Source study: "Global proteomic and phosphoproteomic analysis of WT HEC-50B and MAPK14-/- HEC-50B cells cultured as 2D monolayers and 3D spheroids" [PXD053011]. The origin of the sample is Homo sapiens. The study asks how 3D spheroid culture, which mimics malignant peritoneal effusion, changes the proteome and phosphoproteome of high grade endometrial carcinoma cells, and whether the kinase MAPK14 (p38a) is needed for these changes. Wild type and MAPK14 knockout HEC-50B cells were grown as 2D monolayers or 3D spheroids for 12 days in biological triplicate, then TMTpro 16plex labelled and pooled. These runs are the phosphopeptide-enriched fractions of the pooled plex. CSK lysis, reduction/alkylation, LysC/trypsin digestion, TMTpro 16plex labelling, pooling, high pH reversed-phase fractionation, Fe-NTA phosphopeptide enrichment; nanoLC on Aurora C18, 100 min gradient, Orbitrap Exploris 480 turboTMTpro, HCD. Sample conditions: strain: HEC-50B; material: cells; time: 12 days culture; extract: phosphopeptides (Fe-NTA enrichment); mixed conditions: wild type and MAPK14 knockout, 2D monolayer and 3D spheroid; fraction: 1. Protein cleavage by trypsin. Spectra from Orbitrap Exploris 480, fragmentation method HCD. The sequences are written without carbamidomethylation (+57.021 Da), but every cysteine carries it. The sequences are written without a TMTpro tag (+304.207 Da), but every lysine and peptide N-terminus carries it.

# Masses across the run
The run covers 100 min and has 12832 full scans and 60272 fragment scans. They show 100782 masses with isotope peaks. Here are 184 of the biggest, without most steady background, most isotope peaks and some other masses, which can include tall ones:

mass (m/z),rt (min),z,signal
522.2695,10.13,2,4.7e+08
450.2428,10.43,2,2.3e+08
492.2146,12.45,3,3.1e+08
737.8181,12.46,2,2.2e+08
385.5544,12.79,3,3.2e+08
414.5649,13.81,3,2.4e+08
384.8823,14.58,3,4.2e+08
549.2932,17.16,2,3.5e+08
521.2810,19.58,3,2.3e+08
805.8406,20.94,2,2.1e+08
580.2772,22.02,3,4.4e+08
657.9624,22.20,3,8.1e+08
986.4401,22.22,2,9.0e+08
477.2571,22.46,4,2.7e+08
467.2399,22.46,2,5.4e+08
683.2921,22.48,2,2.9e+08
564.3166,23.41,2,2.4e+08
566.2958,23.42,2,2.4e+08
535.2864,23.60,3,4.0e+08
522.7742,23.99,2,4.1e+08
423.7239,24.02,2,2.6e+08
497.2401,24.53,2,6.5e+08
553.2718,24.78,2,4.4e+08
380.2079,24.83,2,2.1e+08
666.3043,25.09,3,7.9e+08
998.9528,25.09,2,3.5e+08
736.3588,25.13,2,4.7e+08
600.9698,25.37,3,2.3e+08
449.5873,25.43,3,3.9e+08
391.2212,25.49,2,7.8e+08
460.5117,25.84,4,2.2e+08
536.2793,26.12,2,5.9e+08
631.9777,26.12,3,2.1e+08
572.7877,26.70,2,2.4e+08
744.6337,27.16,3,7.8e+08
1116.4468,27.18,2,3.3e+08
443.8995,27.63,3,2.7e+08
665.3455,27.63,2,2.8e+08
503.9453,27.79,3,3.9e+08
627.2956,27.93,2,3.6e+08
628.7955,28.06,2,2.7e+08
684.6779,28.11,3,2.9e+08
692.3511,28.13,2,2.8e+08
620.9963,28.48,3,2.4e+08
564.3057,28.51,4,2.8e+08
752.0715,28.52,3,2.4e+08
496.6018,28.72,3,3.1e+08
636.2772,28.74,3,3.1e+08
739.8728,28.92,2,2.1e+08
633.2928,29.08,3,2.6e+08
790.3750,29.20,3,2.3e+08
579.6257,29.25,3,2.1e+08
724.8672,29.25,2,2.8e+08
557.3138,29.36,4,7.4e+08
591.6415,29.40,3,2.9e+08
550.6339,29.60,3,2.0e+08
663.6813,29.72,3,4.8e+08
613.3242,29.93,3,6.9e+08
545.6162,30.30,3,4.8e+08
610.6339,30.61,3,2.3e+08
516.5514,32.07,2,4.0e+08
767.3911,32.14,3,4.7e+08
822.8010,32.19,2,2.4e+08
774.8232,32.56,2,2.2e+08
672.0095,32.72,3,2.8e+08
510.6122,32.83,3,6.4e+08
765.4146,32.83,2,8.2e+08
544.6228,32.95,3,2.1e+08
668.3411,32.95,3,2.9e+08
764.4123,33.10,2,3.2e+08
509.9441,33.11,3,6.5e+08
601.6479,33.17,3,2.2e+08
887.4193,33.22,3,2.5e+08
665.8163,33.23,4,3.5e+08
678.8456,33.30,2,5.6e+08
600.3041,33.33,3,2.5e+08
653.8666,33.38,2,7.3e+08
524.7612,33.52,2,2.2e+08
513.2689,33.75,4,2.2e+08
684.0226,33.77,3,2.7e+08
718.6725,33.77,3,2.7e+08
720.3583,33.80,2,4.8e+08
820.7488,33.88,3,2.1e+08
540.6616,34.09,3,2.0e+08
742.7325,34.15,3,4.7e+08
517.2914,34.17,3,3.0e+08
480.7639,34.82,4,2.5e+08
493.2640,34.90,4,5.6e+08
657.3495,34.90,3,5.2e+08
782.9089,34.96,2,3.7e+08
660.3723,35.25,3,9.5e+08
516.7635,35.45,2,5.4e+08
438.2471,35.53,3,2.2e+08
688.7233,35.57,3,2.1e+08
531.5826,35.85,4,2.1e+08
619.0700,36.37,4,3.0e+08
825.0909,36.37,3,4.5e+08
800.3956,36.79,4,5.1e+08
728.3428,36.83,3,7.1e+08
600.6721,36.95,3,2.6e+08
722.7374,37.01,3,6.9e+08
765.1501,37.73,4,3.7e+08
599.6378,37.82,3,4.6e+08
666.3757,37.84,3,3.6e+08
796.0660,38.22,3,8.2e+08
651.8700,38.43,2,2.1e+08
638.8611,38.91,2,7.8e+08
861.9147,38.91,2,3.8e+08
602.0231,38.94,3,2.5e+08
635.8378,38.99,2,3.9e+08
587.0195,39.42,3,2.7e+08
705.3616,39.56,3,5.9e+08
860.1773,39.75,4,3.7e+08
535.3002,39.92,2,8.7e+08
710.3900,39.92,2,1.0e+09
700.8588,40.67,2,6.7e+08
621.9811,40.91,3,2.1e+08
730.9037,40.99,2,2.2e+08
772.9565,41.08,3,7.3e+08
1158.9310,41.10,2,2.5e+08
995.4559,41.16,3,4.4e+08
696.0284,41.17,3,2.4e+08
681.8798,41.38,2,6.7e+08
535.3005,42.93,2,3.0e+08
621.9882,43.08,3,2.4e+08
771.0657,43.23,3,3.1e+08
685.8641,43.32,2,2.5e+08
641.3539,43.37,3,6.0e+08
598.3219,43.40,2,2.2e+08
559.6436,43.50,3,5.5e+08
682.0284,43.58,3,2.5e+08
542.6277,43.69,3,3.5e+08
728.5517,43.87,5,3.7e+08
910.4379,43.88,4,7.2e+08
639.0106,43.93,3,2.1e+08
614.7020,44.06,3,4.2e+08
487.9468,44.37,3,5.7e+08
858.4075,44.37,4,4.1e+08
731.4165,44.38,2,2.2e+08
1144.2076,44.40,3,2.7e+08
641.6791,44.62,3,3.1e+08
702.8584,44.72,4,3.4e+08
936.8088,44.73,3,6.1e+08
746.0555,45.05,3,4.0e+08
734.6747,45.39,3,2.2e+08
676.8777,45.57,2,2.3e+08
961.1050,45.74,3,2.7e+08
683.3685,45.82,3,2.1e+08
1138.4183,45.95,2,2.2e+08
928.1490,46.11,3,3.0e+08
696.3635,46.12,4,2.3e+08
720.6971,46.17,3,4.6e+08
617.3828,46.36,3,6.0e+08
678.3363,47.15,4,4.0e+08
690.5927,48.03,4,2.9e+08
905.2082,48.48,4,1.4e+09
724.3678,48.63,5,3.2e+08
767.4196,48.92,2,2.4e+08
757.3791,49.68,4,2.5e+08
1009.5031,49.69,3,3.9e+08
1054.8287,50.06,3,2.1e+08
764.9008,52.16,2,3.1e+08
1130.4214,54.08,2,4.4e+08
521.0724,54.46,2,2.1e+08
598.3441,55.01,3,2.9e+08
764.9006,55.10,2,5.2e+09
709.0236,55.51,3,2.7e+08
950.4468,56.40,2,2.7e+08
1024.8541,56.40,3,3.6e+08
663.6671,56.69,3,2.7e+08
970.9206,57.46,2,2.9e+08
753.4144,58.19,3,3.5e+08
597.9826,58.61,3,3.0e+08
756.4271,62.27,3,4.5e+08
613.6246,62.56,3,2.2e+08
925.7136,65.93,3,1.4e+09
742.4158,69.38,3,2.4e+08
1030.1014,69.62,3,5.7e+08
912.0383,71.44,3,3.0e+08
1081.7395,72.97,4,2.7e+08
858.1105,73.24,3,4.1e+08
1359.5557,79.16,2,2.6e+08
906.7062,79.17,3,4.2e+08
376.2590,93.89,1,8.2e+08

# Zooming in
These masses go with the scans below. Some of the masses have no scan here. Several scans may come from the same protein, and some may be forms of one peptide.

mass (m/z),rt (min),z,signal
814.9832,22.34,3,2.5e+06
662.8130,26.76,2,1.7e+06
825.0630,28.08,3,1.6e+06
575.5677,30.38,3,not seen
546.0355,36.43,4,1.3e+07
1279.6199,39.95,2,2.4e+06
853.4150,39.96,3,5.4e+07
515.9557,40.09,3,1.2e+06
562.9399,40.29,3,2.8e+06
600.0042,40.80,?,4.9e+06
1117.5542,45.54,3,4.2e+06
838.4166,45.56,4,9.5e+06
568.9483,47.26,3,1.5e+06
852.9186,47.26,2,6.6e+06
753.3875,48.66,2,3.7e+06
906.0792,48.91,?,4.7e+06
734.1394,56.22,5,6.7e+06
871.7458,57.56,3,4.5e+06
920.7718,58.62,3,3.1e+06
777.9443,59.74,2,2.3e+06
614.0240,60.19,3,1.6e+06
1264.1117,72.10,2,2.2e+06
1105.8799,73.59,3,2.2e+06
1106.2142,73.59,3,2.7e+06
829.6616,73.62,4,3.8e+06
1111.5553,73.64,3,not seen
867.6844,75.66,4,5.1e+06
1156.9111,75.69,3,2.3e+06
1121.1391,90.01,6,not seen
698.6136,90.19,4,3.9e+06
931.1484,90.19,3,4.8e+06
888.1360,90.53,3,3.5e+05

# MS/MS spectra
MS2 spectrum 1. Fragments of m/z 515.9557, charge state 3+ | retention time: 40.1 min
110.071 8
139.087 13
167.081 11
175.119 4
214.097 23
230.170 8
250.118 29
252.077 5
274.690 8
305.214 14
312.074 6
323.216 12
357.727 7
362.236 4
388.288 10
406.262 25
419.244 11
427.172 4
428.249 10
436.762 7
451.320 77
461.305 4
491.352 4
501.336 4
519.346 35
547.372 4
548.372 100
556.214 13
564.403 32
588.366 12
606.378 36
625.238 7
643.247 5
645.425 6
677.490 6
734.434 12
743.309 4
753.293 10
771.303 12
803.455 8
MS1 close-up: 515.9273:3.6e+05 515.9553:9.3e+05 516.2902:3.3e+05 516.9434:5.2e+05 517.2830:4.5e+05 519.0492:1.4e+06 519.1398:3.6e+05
Candidate peptides:
  TLSQS(ph)PPK | almost certain
Annotation: [(451.320, "y1"), (548.372, "y2"), (274.690, "y2^2"), (645.425, "y3"), (323.216, "y3^2"), (406.262, "b1"), (519.346, "b2"), (606.378, "b3"), (734.434, "b4"), (357.727, "y4-H3PO4^2"), (501.336, "b2-H2O"), (588.366, "b3-H2O"), (803.455, "b5-H3PO4"), (491.352, "a2"), (305.214, "cleaved tag")]

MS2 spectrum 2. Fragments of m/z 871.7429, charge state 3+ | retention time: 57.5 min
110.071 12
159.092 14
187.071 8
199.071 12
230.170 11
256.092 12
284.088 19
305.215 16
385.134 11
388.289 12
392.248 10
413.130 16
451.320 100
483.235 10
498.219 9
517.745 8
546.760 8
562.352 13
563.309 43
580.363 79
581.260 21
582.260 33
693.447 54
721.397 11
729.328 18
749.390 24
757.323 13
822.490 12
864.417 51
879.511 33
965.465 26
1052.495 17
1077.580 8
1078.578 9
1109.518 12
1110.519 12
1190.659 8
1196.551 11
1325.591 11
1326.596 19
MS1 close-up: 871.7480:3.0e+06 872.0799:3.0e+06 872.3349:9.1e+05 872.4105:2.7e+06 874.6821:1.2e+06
Candidate peptides:
  SGNWDTSGSELS(ph)EGELEK | almost certain
Annotation: [(451.320, "y1"), (580.363, "y2"), (693.447, "y3"), (822.490, "y4"), (879.511, "y5"), (392.248, "b1"), (563.309, "b3"), (749.390, "b4"), (864.417, "b5"), (965.465, "b6"), (1052.495, "b7"), (1109.518, "b8"), (1196.551, "b9"), (1325.591, "b10"), (562.352, "y2-H2O"), (1077.580, "y7-H3PO4"), (1190.659, "y8-H3PO4"), (721.397, "a4"), (187.071, "internal EG"), (159.092, "W immonium"), (305.215, "cleaved tag"), (1078.578, "y7-H3PO4 isotope"), (1110.519, "b8 isotope")]

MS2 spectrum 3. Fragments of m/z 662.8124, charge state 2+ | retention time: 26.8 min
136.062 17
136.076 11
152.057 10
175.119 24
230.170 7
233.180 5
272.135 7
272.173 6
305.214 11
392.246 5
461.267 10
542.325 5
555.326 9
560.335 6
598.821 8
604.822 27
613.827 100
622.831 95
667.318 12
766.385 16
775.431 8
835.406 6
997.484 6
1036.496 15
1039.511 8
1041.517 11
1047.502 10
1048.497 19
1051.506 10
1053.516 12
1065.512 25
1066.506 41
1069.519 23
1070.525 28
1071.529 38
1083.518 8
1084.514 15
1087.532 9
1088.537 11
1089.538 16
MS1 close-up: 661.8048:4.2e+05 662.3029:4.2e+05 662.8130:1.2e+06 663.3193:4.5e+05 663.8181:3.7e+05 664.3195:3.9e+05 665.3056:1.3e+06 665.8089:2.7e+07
Candidate peptides:
  SS(ph)VSQYNR | almost certain
Annotation: [(175.119, "y1"), (667.318, "y5"), (766.385, "y6"), (392.246, "b1"), (272.135, "y2-NH3"), (835.406, "y7-H3PO4"), (461.267, "b2-H3PO4"), (560.335, "b3-H3PO4"), (775.431, "b5-H3PO4"), (613.827, "p-H3PO4^2"), (136.076, "Y immonium"), (305.214, "cleaved tag")]

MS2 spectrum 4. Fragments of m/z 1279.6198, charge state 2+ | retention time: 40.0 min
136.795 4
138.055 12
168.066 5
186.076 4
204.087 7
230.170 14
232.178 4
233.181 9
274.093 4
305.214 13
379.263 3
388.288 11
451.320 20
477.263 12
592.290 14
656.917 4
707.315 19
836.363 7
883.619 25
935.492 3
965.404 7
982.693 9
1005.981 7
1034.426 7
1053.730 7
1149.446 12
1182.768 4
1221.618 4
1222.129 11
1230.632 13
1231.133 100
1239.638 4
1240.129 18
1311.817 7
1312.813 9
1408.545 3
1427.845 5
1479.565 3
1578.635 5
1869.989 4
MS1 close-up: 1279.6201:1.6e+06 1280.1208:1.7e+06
Candidate peptides:
  GDDDEES(ph)DEEAVKK | almost certain
Annotation: [(451.320, "y1"), (883.619, "y2"), (982.693, "y3"), (1053.730, "y4"), (1182.768, "y5"), (1311.817, "y6"), (477.263, "b2"), (592.290, "b3"), (707.315, "b4"), (836.363, "b5"), (965.404, "b6"), (1034.426, "b7-H3PO4"), (1149.446, "b8-H3PO4"), (1230.632, "p-H3PO4^2"), (305.214, "cleaved tag"), (1312.813, "y6 isotope")]

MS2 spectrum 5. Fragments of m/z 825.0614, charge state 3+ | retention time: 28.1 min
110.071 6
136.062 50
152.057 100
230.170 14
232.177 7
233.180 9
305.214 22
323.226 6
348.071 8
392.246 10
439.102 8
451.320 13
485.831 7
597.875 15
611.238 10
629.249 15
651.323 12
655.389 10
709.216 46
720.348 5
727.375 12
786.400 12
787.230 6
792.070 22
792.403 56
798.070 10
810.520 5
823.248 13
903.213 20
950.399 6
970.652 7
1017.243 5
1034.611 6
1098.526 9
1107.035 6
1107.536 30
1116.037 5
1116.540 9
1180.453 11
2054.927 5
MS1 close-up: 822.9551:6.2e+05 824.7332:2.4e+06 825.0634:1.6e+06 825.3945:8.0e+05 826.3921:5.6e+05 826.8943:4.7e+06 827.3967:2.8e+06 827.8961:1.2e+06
Candidate peptides:
  SGSDS(ph)DDDDSHSKK selected as M+1 | highly likely
Annotation: [(451.320, "y1"), (970.652, "y3"), (485.831, "y3^2"), (597.875, "y5^2"), (655.389, "y6^2"), (392.246, "b1"), (651.323, "b4"), (720.348, "b5-H3PO4"), (950.399, "b7-H3PO4"), (1180.453, "b9-H3PO4"), (792.070, "p-H3PO4^3"), (110.071, "H immonium"), (305.214, "cleaved tag"), (792.403, "p-H3PO4^3 isotope")]

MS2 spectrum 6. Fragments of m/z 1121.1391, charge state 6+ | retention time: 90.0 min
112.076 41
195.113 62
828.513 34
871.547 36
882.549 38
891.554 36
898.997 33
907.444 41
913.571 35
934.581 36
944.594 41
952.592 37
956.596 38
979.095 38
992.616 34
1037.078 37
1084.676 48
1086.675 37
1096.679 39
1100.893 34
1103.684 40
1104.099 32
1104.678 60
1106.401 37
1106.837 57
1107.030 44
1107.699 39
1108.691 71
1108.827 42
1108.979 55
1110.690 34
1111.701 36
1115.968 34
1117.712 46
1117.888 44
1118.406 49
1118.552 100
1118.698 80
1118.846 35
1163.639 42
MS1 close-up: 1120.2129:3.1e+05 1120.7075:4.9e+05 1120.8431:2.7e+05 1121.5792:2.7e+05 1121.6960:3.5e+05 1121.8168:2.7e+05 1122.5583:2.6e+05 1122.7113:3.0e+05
Candidate peptides: unidentified

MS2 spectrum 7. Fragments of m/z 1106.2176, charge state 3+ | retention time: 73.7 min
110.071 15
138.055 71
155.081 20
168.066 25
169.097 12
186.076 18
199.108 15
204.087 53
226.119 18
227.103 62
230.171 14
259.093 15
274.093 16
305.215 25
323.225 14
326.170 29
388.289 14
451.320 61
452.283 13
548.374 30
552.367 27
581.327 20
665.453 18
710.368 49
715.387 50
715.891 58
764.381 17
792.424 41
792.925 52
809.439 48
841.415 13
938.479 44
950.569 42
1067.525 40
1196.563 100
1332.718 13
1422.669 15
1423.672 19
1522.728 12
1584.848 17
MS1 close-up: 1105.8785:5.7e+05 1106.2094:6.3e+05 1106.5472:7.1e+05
Candidate peptides:
  FEEVEEEPEVIPGPPSES(ph)PGMLTK selected as M+1 | highly likely
  FEEVEEEPEVIPGPPS(ph)ESPGMLTK selected as M+1 | less likely
Annotation for the first candidate: [(451.320, "y1"), (552.367, "y2"), (665.453, "y3"), (950.569, "y6"), (764.381, "y11^2"), (841.415, "y13^2"), (452.283, "b1"), (581.327, "b2"), (710.368, "b3"), (809.439, "b4"), (938.479, "b5"), (1067.525, "b6"), (1196.563, "b7"), (1422.669, "b9"), (1332.718, "y10-H3PO4"), (715.387, "y11-H3PO4^2"), (792.424, "y13-H3PO4^2"), (1423.672, "y23-H2O^2"), (155.081, "internal PG"), (199.108, "internal EP-CO"), (227.103, "internal EP"), (259.093, "internal EE"), (326.170, "internal PEV"), (305.215, "cleaved tag"), (715.891, "y11-H3PO4^2 isotope"), (792.925, "y13-H3PO4^2 isotope")]

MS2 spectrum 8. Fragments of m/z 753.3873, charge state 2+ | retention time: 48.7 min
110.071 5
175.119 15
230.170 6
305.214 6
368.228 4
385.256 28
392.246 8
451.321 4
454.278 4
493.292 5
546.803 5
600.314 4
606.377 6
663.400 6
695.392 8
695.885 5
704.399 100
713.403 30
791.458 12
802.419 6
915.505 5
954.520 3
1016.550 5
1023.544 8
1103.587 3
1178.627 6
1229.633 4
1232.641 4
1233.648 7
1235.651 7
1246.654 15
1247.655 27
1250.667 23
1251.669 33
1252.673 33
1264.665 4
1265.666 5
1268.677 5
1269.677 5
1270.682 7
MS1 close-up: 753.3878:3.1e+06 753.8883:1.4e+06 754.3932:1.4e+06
Candidate peptides:
  STLGQYS(ph)PLR | almost certain
Annotation: [(175.119, "y1"), (385.256, "y3"), (392.246, "b1"), (493.292, "b2"), (606.377, "b3"), (663.400, "b4"), (791.458, "b5"), (954.520, "b6"), (368.228, "y3-NH3"), (454.278, "y4-H3PO4"), (802.419, "y7-H3PO4"), (915.505, "y8-H3PO4"), (1016.550, "y9-H3PO4"), (1023.544, "b7-H3PO4"), (704.399, "p-H3PO4^2"), (305.214, "cleaved tag")]

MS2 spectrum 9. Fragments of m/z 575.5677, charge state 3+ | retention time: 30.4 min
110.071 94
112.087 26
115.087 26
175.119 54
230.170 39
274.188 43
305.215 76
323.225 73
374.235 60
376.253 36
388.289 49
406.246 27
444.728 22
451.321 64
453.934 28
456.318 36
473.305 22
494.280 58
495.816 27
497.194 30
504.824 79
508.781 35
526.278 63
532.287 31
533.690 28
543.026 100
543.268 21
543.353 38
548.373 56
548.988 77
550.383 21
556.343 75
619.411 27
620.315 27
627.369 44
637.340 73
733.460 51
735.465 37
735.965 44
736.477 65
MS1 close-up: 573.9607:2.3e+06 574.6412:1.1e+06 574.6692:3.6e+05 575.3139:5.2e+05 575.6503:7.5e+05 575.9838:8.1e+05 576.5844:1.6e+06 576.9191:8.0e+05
Candidate peptides: unassigned

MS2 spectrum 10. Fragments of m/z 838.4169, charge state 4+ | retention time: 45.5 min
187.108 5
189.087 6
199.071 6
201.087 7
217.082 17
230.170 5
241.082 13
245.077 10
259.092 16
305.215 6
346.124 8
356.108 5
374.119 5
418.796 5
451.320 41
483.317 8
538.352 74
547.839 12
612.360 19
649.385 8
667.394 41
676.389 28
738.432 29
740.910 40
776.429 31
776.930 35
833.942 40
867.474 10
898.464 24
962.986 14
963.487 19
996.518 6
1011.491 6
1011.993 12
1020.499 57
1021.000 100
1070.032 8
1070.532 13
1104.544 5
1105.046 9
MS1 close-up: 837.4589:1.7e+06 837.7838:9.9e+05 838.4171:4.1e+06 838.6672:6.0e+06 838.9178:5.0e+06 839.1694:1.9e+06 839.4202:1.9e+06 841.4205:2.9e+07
Candidate peptides:
  KVEEEQEADEEDVSEEEAESK | almost certain
Annotation: [(451.320, "y1"), (538.352, "y2"), (667.394, "y3"), (738.432, "y4"), (867.474, "y5"), (996.518, "y6"), (418.796, "b2^2"), (483.317, "b3^2"), (547.839, "b4^2"), (612.360, "b5^2"), (676.389, "b6^2"), (740.910, "b7^2"), (776.429, "b8^2"), (833.942, "b9^2"), (898.464, "b10^2"), (962.986, "b11^2"), (1020.499, "b12^2"), (1070.032, "b13^2"), (649.385, "y3-H2O"), (1011.491, "b12-H2O^2"), (1011.993, "b12-NH3^2"), (1104.544, "b14-H2O^2"), (187.108, "internal VS"), (189.087, "internal SE-CO"), (199.071, "internal SE-H2O"), (201.087, "internal EA"), (217.082, "internal SE"), (241.082, "internal EE-H2O"), (245.077, "internal DE"), (259.092, "internal EE"), (346.124, "internal SEE"), (356.108, "internal DEE-H2O"), (374.119, "internal DEE"), (305.215, "cleaved tag"), (776.930, "b8^2 isotope"), (963.487, "b11^2 isotope"), (1021.000, "b12^2 isotope"), (1070.532, "b13^2 isotope"), (1105.046, "b14-H2O^2 isotope")]

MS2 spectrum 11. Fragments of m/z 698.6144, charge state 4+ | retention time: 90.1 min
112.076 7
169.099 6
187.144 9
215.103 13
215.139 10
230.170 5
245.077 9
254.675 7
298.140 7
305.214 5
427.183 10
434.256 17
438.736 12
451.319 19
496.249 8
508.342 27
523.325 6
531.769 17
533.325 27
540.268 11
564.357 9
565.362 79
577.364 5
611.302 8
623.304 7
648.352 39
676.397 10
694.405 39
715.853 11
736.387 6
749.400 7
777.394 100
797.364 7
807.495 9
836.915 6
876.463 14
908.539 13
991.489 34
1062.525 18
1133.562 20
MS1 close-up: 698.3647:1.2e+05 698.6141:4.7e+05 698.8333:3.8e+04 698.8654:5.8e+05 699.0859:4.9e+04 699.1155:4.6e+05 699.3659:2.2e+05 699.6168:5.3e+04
Candidate peptides:
  EVDEVDAALS(ph)DLEITLEGGK | highly likely
Annotation: [(451.319, "y1"), (508.342, "y2"), (254.675, "y2^2"), (565.362, "y3"), (694.405, "y4"), (807.495, "y5"), (908.539, "y6"), (434.256, "b1"), (533.325, "b2"), (648.352, "b3"), (777.394, "b4"), (876.463, "b5"), (991.489, "b6"), (1062.525, "b7"), (1133.562, "b8"), (676.397, "y4-H2O"), (749.400, "a4"), (187.144, "internal IT-CO"), (215.103, "internal VD"), (215.139, "internal IT"), (245.077, "internal DE"), (305.214, "cleaved tag")]

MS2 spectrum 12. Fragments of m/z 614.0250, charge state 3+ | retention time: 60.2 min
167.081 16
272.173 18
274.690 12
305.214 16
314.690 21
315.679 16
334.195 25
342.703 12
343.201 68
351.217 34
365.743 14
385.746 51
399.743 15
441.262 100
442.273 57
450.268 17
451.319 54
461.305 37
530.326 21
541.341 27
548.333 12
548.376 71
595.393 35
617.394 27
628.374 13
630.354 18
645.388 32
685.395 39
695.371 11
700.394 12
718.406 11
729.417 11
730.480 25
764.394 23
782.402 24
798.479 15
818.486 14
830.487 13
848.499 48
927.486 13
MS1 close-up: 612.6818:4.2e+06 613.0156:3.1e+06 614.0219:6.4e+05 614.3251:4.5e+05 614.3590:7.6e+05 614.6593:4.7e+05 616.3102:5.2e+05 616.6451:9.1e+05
Candidate peptides:
  HVSGITLLS(ph)PK | almost certain
Annotation: [(451.319, "y1"), (548.376, "y2"), (274.690, "y2^2"), (442.273, "b1"), (541.341, "b2"), (628.374, "b3"), (314.690, "b3^2"), (685.395, "b4"), (343.201, "b4^2"), (798.479, "b5"), (399.743, "b5^2"), (450.268, "b6^2"), (695.371, "b10^2"), (617.394, "y3-H3PO4"), (730.480, "y4-H3PO4"), (365.743, "y4-H3PO4^2"), (334.195, "b4-H2O^2"), (441.262, "b6-H2O^2"), (305.214, "cleaved tag")]

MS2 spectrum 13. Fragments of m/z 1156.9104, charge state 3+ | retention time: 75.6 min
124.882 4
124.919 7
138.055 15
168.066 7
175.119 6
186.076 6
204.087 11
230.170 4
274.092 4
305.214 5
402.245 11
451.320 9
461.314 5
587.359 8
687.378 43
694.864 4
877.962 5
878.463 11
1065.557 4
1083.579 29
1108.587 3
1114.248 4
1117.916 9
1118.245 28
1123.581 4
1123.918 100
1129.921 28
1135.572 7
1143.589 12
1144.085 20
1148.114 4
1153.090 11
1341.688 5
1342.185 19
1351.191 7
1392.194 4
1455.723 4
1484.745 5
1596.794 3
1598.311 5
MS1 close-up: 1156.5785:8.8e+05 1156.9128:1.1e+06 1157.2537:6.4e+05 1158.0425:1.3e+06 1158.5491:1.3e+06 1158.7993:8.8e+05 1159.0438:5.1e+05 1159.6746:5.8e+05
Candidate peptides:
  RGSMNNELLS(ph)PEFGPVRDPLADGVEGLGR selected as M+2 | about even
  RGS(ph)MNNELLSPEFGPVRDPLADGVEGLGR selected as M+2 | about even
Annotation for the first candidate: [(175.119, "y1"), (402.245, "y4"), (687.378, "y7"), (1083.579, "y11"), (877.962, "y17^2"), (461.314, "b1"), (587.359, "b3-H2O"), (694.864, "b10-H3PO4^2"), (1143.589, "b18-H3PO4^2"), (1341.688, "b22-H3PO4^2"), (1123.581, "p-H3PO4^3"), (305.214, "cleaved tag"), (878.463, "y17^2 isotope"), (1123.918, "p-H3PO4^3 isotope"), (1144.085, "b18-H3PO4^2 isotope"), (1342.185, "b22-H3PO4^2 isotope")]

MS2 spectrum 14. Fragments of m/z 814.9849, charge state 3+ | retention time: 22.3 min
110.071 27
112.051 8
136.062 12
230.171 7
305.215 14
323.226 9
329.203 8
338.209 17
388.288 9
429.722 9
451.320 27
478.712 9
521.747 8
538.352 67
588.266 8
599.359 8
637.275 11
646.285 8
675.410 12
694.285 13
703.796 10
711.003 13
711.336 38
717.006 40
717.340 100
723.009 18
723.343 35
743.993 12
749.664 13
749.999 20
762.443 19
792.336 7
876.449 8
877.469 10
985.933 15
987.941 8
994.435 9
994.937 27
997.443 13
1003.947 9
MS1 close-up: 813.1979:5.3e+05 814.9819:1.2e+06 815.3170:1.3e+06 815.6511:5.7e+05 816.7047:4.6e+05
Candidate peptides:
  SRS(ph)GS(ph)DS(ph)DDDDSHSK | less likely
  S(ph)RSGS(ph)DS(ph)DDDDSHSK | less likely
  S(ph)RS(ph)GSDS(ph)DDDDSHSK | less likely
Annotation for the first candidate: [(451.320, "y1"), (538.352, "y2"), (675.410, "y3"), (338.209, "y3^2"), (762.443, "y4"), (877.469, "y5"), (329.203, "y3-H2O^2"), (646.285, "y9-H3PO4^2"), (478.712, "b6-H3PO4^2"), (110.071, "H immonium"), (305.215, "cleaved tag")]

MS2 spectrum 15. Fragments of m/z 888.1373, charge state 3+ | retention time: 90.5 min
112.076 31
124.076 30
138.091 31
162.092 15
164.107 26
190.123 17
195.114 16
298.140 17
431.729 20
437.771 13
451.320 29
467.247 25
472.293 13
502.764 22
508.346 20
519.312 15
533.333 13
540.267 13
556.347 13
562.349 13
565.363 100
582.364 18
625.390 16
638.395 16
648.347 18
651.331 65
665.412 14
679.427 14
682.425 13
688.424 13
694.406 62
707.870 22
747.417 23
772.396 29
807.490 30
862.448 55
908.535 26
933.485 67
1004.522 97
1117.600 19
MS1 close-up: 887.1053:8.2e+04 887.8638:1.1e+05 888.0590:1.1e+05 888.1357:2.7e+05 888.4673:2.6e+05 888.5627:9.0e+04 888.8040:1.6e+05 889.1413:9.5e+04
Relative to scan 11, this peptide measures about 129.04 Da lighter. Shared peaks include that scan's y1, y2, y3, y4, y5 and y6. Shifted by that mass: that scan's b3 to 519.312 (b2 here), b4 to 648.347 (b3 here), b5 to 747.417 (b4 here), b6 to 862.448 (b5 here), b7 to 933.485 (b6 here).
Candidate peptides:
  VDEVDAALS(ph)DLEITLEGGK | highly likely
Annotation: [(451.320, "y1"), (508.346, "y2"), (565.363, "y3"), (694.406, "y4"), (807.490, "y5"), (908.535, "y6"), (519.312, "b2"), (648.347, "b3"), (747.417, "b4"), (862.448, "b5"), (933.485, "b6"), (1004.522, "b7"), (1117.600, "b8")]

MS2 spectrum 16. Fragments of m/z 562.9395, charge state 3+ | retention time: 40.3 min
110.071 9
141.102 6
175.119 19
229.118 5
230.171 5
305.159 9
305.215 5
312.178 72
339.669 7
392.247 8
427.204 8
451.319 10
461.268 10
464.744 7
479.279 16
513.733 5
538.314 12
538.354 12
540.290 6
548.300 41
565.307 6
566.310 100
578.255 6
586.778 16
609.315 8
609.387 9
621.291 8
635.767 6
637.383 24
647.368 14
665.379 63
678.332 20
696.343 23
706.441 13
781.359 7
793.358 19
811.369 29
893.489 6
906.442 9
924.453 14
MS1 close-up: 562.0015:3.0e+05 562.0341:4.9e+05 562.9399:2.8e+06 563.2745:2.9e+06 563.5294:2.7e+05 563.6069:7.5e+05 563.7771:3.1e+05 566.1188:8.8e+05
Candidate peptides:
  SSSVLDSS(ph)LDHR | highly likely
Annotation: [(175.119, "y1"), (312.178, "y2"), (427.204, "y3"), (540.290, "y4"), (392.247, "b1"), (479.279, "b2"), (566.310, "b3"), (665.379, "b4"), (893.489, "b6"), (609.315, "y5-H3PO4"), (305.159, "y5-H3PO4^2"), (696.343, "y6-H3PO4"), (811.369, "y7-H3PO4"), (924.453, "y8-H3PO4"), (461.268, "b2-H2O"), (548.300, "b3-H2O"), (647.368, "b4-H2O"), (538.314, "a3"), (637.383, "a4"), (229.118, "internal LD"), (110.071, "H immonium"), (305.215, "cleaved tag")]

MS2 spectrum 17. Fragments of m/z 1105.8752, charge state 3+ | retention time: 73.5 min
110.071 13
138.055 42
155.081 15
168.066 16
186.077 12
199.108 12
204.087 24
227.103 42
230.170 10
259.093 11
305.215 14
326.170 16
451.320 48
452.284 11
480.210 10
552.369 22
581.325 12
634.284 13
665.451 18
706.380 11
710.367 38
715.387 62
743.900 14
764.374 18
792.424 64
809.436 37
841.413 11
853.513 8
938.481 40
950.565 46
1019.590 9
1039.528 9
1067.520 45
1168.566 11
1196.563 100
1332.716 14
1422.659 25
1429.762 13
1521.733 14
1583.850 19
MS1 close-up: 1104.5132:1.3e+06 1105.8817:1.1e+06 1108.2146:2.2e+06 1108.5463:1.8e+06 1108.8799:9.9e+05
Candidate peptides:
  FEEVEEEPEVIPGPPSES(ph)PGMLTK | highly likely
Annotation: [(451.320, "y1"), (552.369, "y2"), (665.451, "y3"), (853.513, "y5"), (950.565, "y6"), (764.374, "y11^2"), (841.413, "y13^2"), (452.284, "b1"), (581.325, "b2"), (710.367, "b3"), (809.436, "b4"), (938.481, "b5"), (1067.520, "b6"), (1196.563, "b7"), (1422.659, "b9"), (1521.733, "b10"), (1019.590, "y7-H3PO4"), (1332.716, "y10-H3PO4"), (1429.762, "y11-H3PO4"), (715.387, "y11-H3PO4^2"), (743.900, "y12-H3PO4^2"), (1583.850, "y13-H3PO4"), (792.424, "y13-H3PO4^2"), (1039.528, "a6"), (1168.566, "a7"), (155.081, "internal PG"), (199.108, "internal EP-CO"), (227.103, "internal EP"), (259.093, "internal EE"), (326.170, "internal PEV"), (305.215, "cleaved tag")]

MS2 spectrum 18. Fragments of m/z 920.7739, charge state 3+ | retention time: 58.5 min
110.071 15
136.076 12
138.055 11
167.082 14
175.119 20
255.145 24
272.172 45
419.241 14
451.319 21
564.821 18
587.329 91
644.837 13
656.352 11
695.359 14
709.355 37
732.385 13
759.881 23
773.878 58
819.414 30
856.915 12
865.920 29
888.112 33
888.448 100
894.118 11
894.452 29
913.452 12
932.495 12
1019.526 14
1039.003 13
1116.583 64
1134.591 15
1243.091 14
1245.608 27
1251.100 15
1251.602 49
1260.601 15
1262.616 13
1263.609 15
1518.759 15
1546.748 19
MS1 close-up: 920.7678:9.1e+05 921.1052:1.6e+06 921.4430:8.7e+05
Candidate peptides:
  ERPQLAECEEPSIYS(ph)PAFPR | almost certain
Annotation: [(175.119, "y1"), (272.172, "y2"), (419.241, "y3"), (587.329, "y5"), (564.821, "b7^2"), (644.837, "b8^2"), (709.355, "b9^2"), (1546.748, "b10"), (773.878, "b10^2"), (865.920, "b12^2"), (255.145, "y2-NH3"), (656.352, "y6-H3PO4"), (819.414, "y7-H3PO4"), (932.495, "y8-H3PO4"), (1019.526, "y9-H3PO4"), (1116.583, "y10-H3PO4"), (856.915, "b12-H2O^2"), (913.452, "b13-H2O^2"), (1518.759, "a10"), (888.112, "p-H3PO4^3"), (136.076, "Y immonium"), (888.448, "p-H3PO4^3 isotope")]

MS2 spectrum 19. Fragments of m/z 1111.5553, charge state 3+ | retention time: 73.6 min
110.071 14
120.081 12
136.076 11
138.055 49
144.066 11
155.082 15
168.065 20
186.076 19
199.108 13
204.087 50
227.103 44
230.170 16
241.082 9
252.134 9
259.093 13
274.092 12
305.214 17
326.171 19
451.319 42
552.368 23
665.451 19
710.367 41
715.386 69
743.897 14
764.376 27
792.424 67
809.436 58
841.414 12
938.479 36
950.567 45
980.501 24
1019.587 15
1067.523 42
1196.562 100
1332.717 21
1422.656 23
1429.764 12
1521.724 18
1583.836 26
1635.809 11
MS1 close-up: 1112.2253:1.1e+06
Candidate peptides:
  FEEVEEEPEVIP(ox)GPPS(ph)ESPGMLTK selected as M+1 | more likely than not
  FEEVEEEP(ox)EVIPGPPS(ph)ESPGMLTK selected as M+1 | less likely
Annotation for the first candidate: [(451.319, "y1"), (552.368, "y2"), (665.451, "y3"), (950.567, "y6"), (764.376, "y11^2"), (710.367, "b3"), (809.436, "b4"), (938.479, "b5"), (1067.523, "b6"), (1196.562, "b7"), (1422.656, "b9"), (1521.724, "b10"), (1019.587, "y7-H2O"), (1332.717, "y10-H3PO4"), (1429.764, "y11-H3PO4"), (715.386, "y11-H3PO4^2"), (743.897, "y12-H3PO4^2"), (155.082, "internal GP"), (199.108, "internal EP-CO"), (227.103, "internal EP"), (241.082, "internal EE-H2O"), (252.134, "internal GPP"), (259.093, "internal EE"), (326.171, "internal PEV"), (120.081, "F immonium"), (305.214, "cleaved tag")]

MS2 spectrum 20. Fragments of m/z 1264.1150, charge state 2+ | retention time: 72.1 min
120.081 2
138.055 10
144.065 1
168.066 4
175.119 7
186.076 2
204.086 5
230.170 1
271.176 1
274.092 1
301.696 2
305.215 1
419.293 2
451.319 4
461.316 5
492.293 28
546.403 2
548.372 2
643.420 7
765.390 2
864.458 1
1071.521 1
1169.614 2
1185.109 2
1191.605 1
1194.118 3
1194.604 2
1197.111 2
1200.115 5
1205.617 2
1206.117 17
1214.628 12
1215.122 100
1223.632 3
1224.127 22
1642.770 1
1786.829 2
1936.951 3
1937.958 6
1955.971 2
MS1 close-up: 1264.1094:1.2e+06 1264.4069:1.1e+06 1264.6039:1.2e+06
Candidate peptides:
  RLS(ph)GSSLCSGSWVSADGFLR selected as M+1 | about even
  RLSGSS(ph)LCSGSWVSADGFLR selected as M+1 | less likely
  RLSGS(ph)SLCSGSWVSADGFLR selected as M+1 | less likely
  RLSGSSLCS(ph)GSWVSADGFLR selected as M+1 | less likely
Annotation for the first candidate: [(175.119, "y1"), (492.293, "y4"), (765.390, "y7"), (864.458, "y8"), (461.316, "b1"), (271.176, "y2-NH3"), (643.420, "b3-H3PO4"), (1936.951, "b16-H3PO4"), (546.403, "a2"), (1214.628, "p-H3PO4^2"), (120.081, "F immonium"), (305.215, "cleaved tag"), (1215.122, "p-H3PO4^2 isotope"), (1937.958, "b16-H3PO4 isotope")]

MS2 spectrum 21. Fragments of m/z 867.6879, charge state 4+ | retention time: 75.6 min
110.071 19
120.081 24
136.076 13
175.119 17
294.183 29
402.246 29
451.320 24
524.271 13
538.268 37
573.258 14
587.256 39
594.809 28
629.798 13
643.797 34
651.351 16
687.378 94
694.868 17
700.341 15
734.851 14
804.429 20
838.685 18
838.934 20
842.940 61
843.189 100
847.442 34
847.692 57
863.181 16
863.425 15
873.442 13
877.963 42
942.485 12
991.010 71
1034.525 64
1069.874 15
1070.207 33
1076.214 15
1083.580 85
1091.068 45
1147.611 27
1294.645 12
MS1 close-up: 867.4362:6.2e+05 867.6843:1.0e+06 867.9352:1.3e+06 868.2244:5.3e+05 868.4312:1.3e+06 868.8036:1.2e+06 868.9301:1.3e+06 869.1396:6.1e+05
Candidate peptides:
  RGS(ph)MNNELLSPEFGPVRDPLADGVEGLGR selected as M+1 | highly likely
Annotation: [(175.119, "y1"), (402.246, "y4"), (687.378, "y7"), (873.442, "y9"), (1083.580, "y11"), (804.429, "y16^2"), (877.963, "y17^2"), (942.485, "y18^2"), (991.010, "y19^2"), (1034.525, "y20^2"), (1091.068, "y21^2"), (1147.611, "y22^2"), (587.256, "b7^2"), (643.797, "b8^2"), (700.341, "b9^2"), (294.183, "b3-H3PO4^2"), (538.268, "b7-H3PO4^2"), (594.809, "b8-H3PO4^2"), (651.351, "b9-H3PO4^2"), (694.868, "b10-H3PO4^2"), (734.851, "b10-H2O^2"), (842.940, "p-H3PO4^4"), (863.181, "p-NH3^4"), (120.081, "F immonium"), (843.189, "p-H3PO4^4 isotope"), (863.425, "p-NH3^4 isotope")]

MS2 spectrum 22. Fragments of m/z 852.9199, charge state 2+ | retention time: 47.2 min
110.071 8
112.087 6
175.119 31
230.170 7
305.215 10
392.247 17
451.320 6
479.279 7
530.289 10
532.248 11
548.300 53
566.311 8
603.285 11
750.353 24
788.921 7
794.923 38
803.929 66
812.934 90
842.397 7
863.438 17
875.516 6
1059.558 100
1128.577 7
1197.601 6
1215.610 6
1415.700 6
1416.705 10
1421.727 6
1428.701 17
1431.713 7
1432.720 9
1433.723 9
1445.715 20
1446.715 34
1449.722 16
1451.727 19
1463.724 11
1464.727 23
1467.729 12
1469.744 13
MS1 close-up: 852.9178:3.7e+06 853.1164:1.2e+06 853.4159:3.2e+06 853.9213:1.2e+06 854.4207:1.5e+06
Candidate peptides:
  SSS(ph)PVIFAGGQDR | almost certain
Annotation: [(175.119, "y1"), (532.248, "y5"), (603.285, "y6"), (750.353, "y7"), (863.438, "y8"), (1059.558, "y10"), (392.247, "b1"), (479.279, "b2"), (842.397, "b5"), (1415.700, "b11"), (1128.577, "y11-H3PO4"), (1215.610, "y12-H3PO4"), (548.300, "b3-H3PO4"), (803.929, "p-H3PO4^2"), (112.087, "R-NH3 immonium"), (305.215, "cleaved tag"), (1416.705, "b11 isotope")]

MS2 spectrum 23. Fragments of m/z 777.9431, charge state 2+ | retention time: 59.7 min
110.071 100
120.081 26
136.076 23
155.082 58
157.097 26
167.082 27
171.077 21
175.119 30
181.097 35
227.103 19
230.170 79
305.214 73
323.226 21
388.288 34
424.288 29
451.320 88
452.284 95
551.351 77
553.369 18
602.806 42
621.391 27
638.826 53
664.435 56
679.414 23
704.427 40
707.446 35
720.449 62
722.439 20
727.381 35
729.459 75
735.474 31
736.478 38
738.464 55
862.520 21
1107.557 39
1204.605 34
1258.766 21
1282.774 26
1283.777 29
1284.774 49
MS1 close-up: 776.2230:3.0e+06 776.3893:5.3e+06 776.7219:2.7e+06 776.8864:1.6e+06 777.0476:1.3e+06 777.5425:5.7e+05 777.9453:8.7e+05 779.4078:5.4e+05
Candidate peptides:
  FVIATST(ph)K | about even
  FVIATS(ph)TK | about even
  FVIAT(ph)STK | less likely
Annotation for the first candidate: [(451.320, "y1"), (452.284, "b1"), (551.351, "b2"), (664.435, "b3"), (735.474, "b4"), (621.391, "y3-H3PO4"), (722.439, "y4-H3PO4"), (424.288, "a1"), (120.081, "F immonium"), (305.214, "cleaved tag")]

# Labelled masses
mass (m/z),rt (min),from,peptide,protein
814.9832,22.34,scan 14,SRS(ph)GS(ph)DS(ph)DDDDSHSK (site uncertain),PRPF40A
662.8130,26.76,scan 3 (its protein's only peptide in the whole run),SS(ph)VSQYNR,DOCK11 (rests on one peptide)
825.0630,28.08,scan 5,SGSDS(ph)DDDDSHSKK selected as M+1,PRPF40A
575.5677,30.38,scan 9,not assigned,-
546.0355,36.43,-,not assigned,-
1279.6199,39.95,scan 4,GDDDEES(ph)DEEAVKK,PRPF3
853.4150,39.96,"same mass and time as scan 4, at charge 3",GDDDEES(ph)DEEAVKK,PRPF3
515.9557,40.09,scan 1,TLSQS(ph)PPK,PCBP2
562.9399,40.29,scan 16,SSSVLDSS(ph)LDHR,CFAP97
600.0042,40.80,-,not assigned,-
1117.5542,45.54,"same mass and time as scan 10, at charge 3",KVEEEQEADEEDVSEEEAESK,TMX1
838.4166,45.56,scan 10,KVEEEQEADEEDVSEEEAESK,TMX1
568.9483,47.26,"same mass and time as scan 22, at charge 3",SSS(ph)PVIFAGGQDR,PCBP2
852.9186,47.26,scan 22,SSS(ph)PVIFAGGQDR,PCBP2
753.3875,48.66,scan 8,STLGQYS(ph)PLR,CFAP97
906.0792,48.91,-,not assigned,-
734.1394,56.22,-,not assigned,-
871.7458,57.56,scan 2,SGNWDTSGSELS(ph)EGELEK,PRPF40A
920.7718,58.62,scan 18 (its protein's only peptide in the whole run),ERPQLAECEEPSIYS(ph)PAFPR,PITPNM1 (rests on one peptide)
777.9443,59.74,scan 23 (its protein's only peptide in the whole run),FVIATST(ph)K (site uncertain),RPL6 (rests on one peptide)
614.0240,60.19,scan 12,HVSGITLLS(ph)PK,CFAP97
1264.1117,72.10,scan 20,RLS(ph)GSSLCSGSWVSADGFLR selected as M+1 (site uncertain),PRPF40A
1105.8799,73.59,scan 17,FEEVEEEPEVIPGPPSES(ph)PGMLTK,PRPF3
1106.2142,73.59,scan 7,FEEVEEEPEVIPGPPSES(ph)PGMLTK selected as M+1 (site uncertain),PRPF3
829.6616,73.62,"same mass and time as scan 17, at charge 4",FEEVEEEPEVIPGPPSES(ph)PGMLTK,PRPF3
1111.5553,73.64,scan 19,FEEVEEEPEVIP(ox)GPPS(ph)ESPGMLTK selected as M+1 (site uncertain),PRPF3
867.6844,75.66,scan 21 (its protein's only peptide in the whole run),RGS(ph)MNNELLSPEFGPVRDPLADGVEGLGR selected as M+1,PITPNM1 (rests on one peptide)
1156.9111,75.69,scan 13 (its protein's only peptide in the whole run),RGSMNNELLS(ph)PEFGPVRDPLADGVEGLGR selected as M+2 (site uncertain),PITPNM1 (rests on one peptide)
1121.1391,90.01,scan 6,not assigned,-
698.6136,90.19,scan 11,EVDEVDAALS(ph)DLEITLEGGK,FERMT2
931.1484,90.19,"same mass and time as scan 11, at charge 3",EVDEVDAALS(ph)DLEITLEGGK,FERMT2
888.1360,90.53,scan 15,VDEVDAALS(ph)DLEITLEGGK,FERMT2

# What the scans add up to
- Scans 1 and 22: 2 peptides of Poly(rC)-binding protein 2 (PCBP2, Q15366). These scans cover residues 169-176 and 187-199 of its 365 residues.
- Scans 2, 5, 14 and 20: 4 peptides of Pre-mRNA-processing factor 40 homolog A (PRPF40A, O75400). These scans cover residues 32-51, 828-843 and 927-944 of its 957 residues.
- Scans 4, 7, 17 and 19: 2 peptides of U4/U6 small nuclear ribonucleoprotein Prp3 (PRPF3, O43395). These scans cover residues 116-139 and 613-626 of its 683 residues.
- Scans 8, 12 and 16: 3 peptides of Cilia- and flagella-associated protein 97 (CFAP97, Q9P2B7). These scans cover residues 210-220, 323-334 and 482-491 of its 532 residues.
- Scans 11 and 15: 2 peptides of Fermitin family homolog 2 (FERMT2, Q96AC1). These scans cover residues 342-361 of its 680 residues.
- Scans 13, 18 and 21: 2 peptides of Membrane-associated phosphatidylinositol transfer protein 1 (PITPNM1, O00562). These scans cover residues 591-619 and 882-901 of its 1244 residues.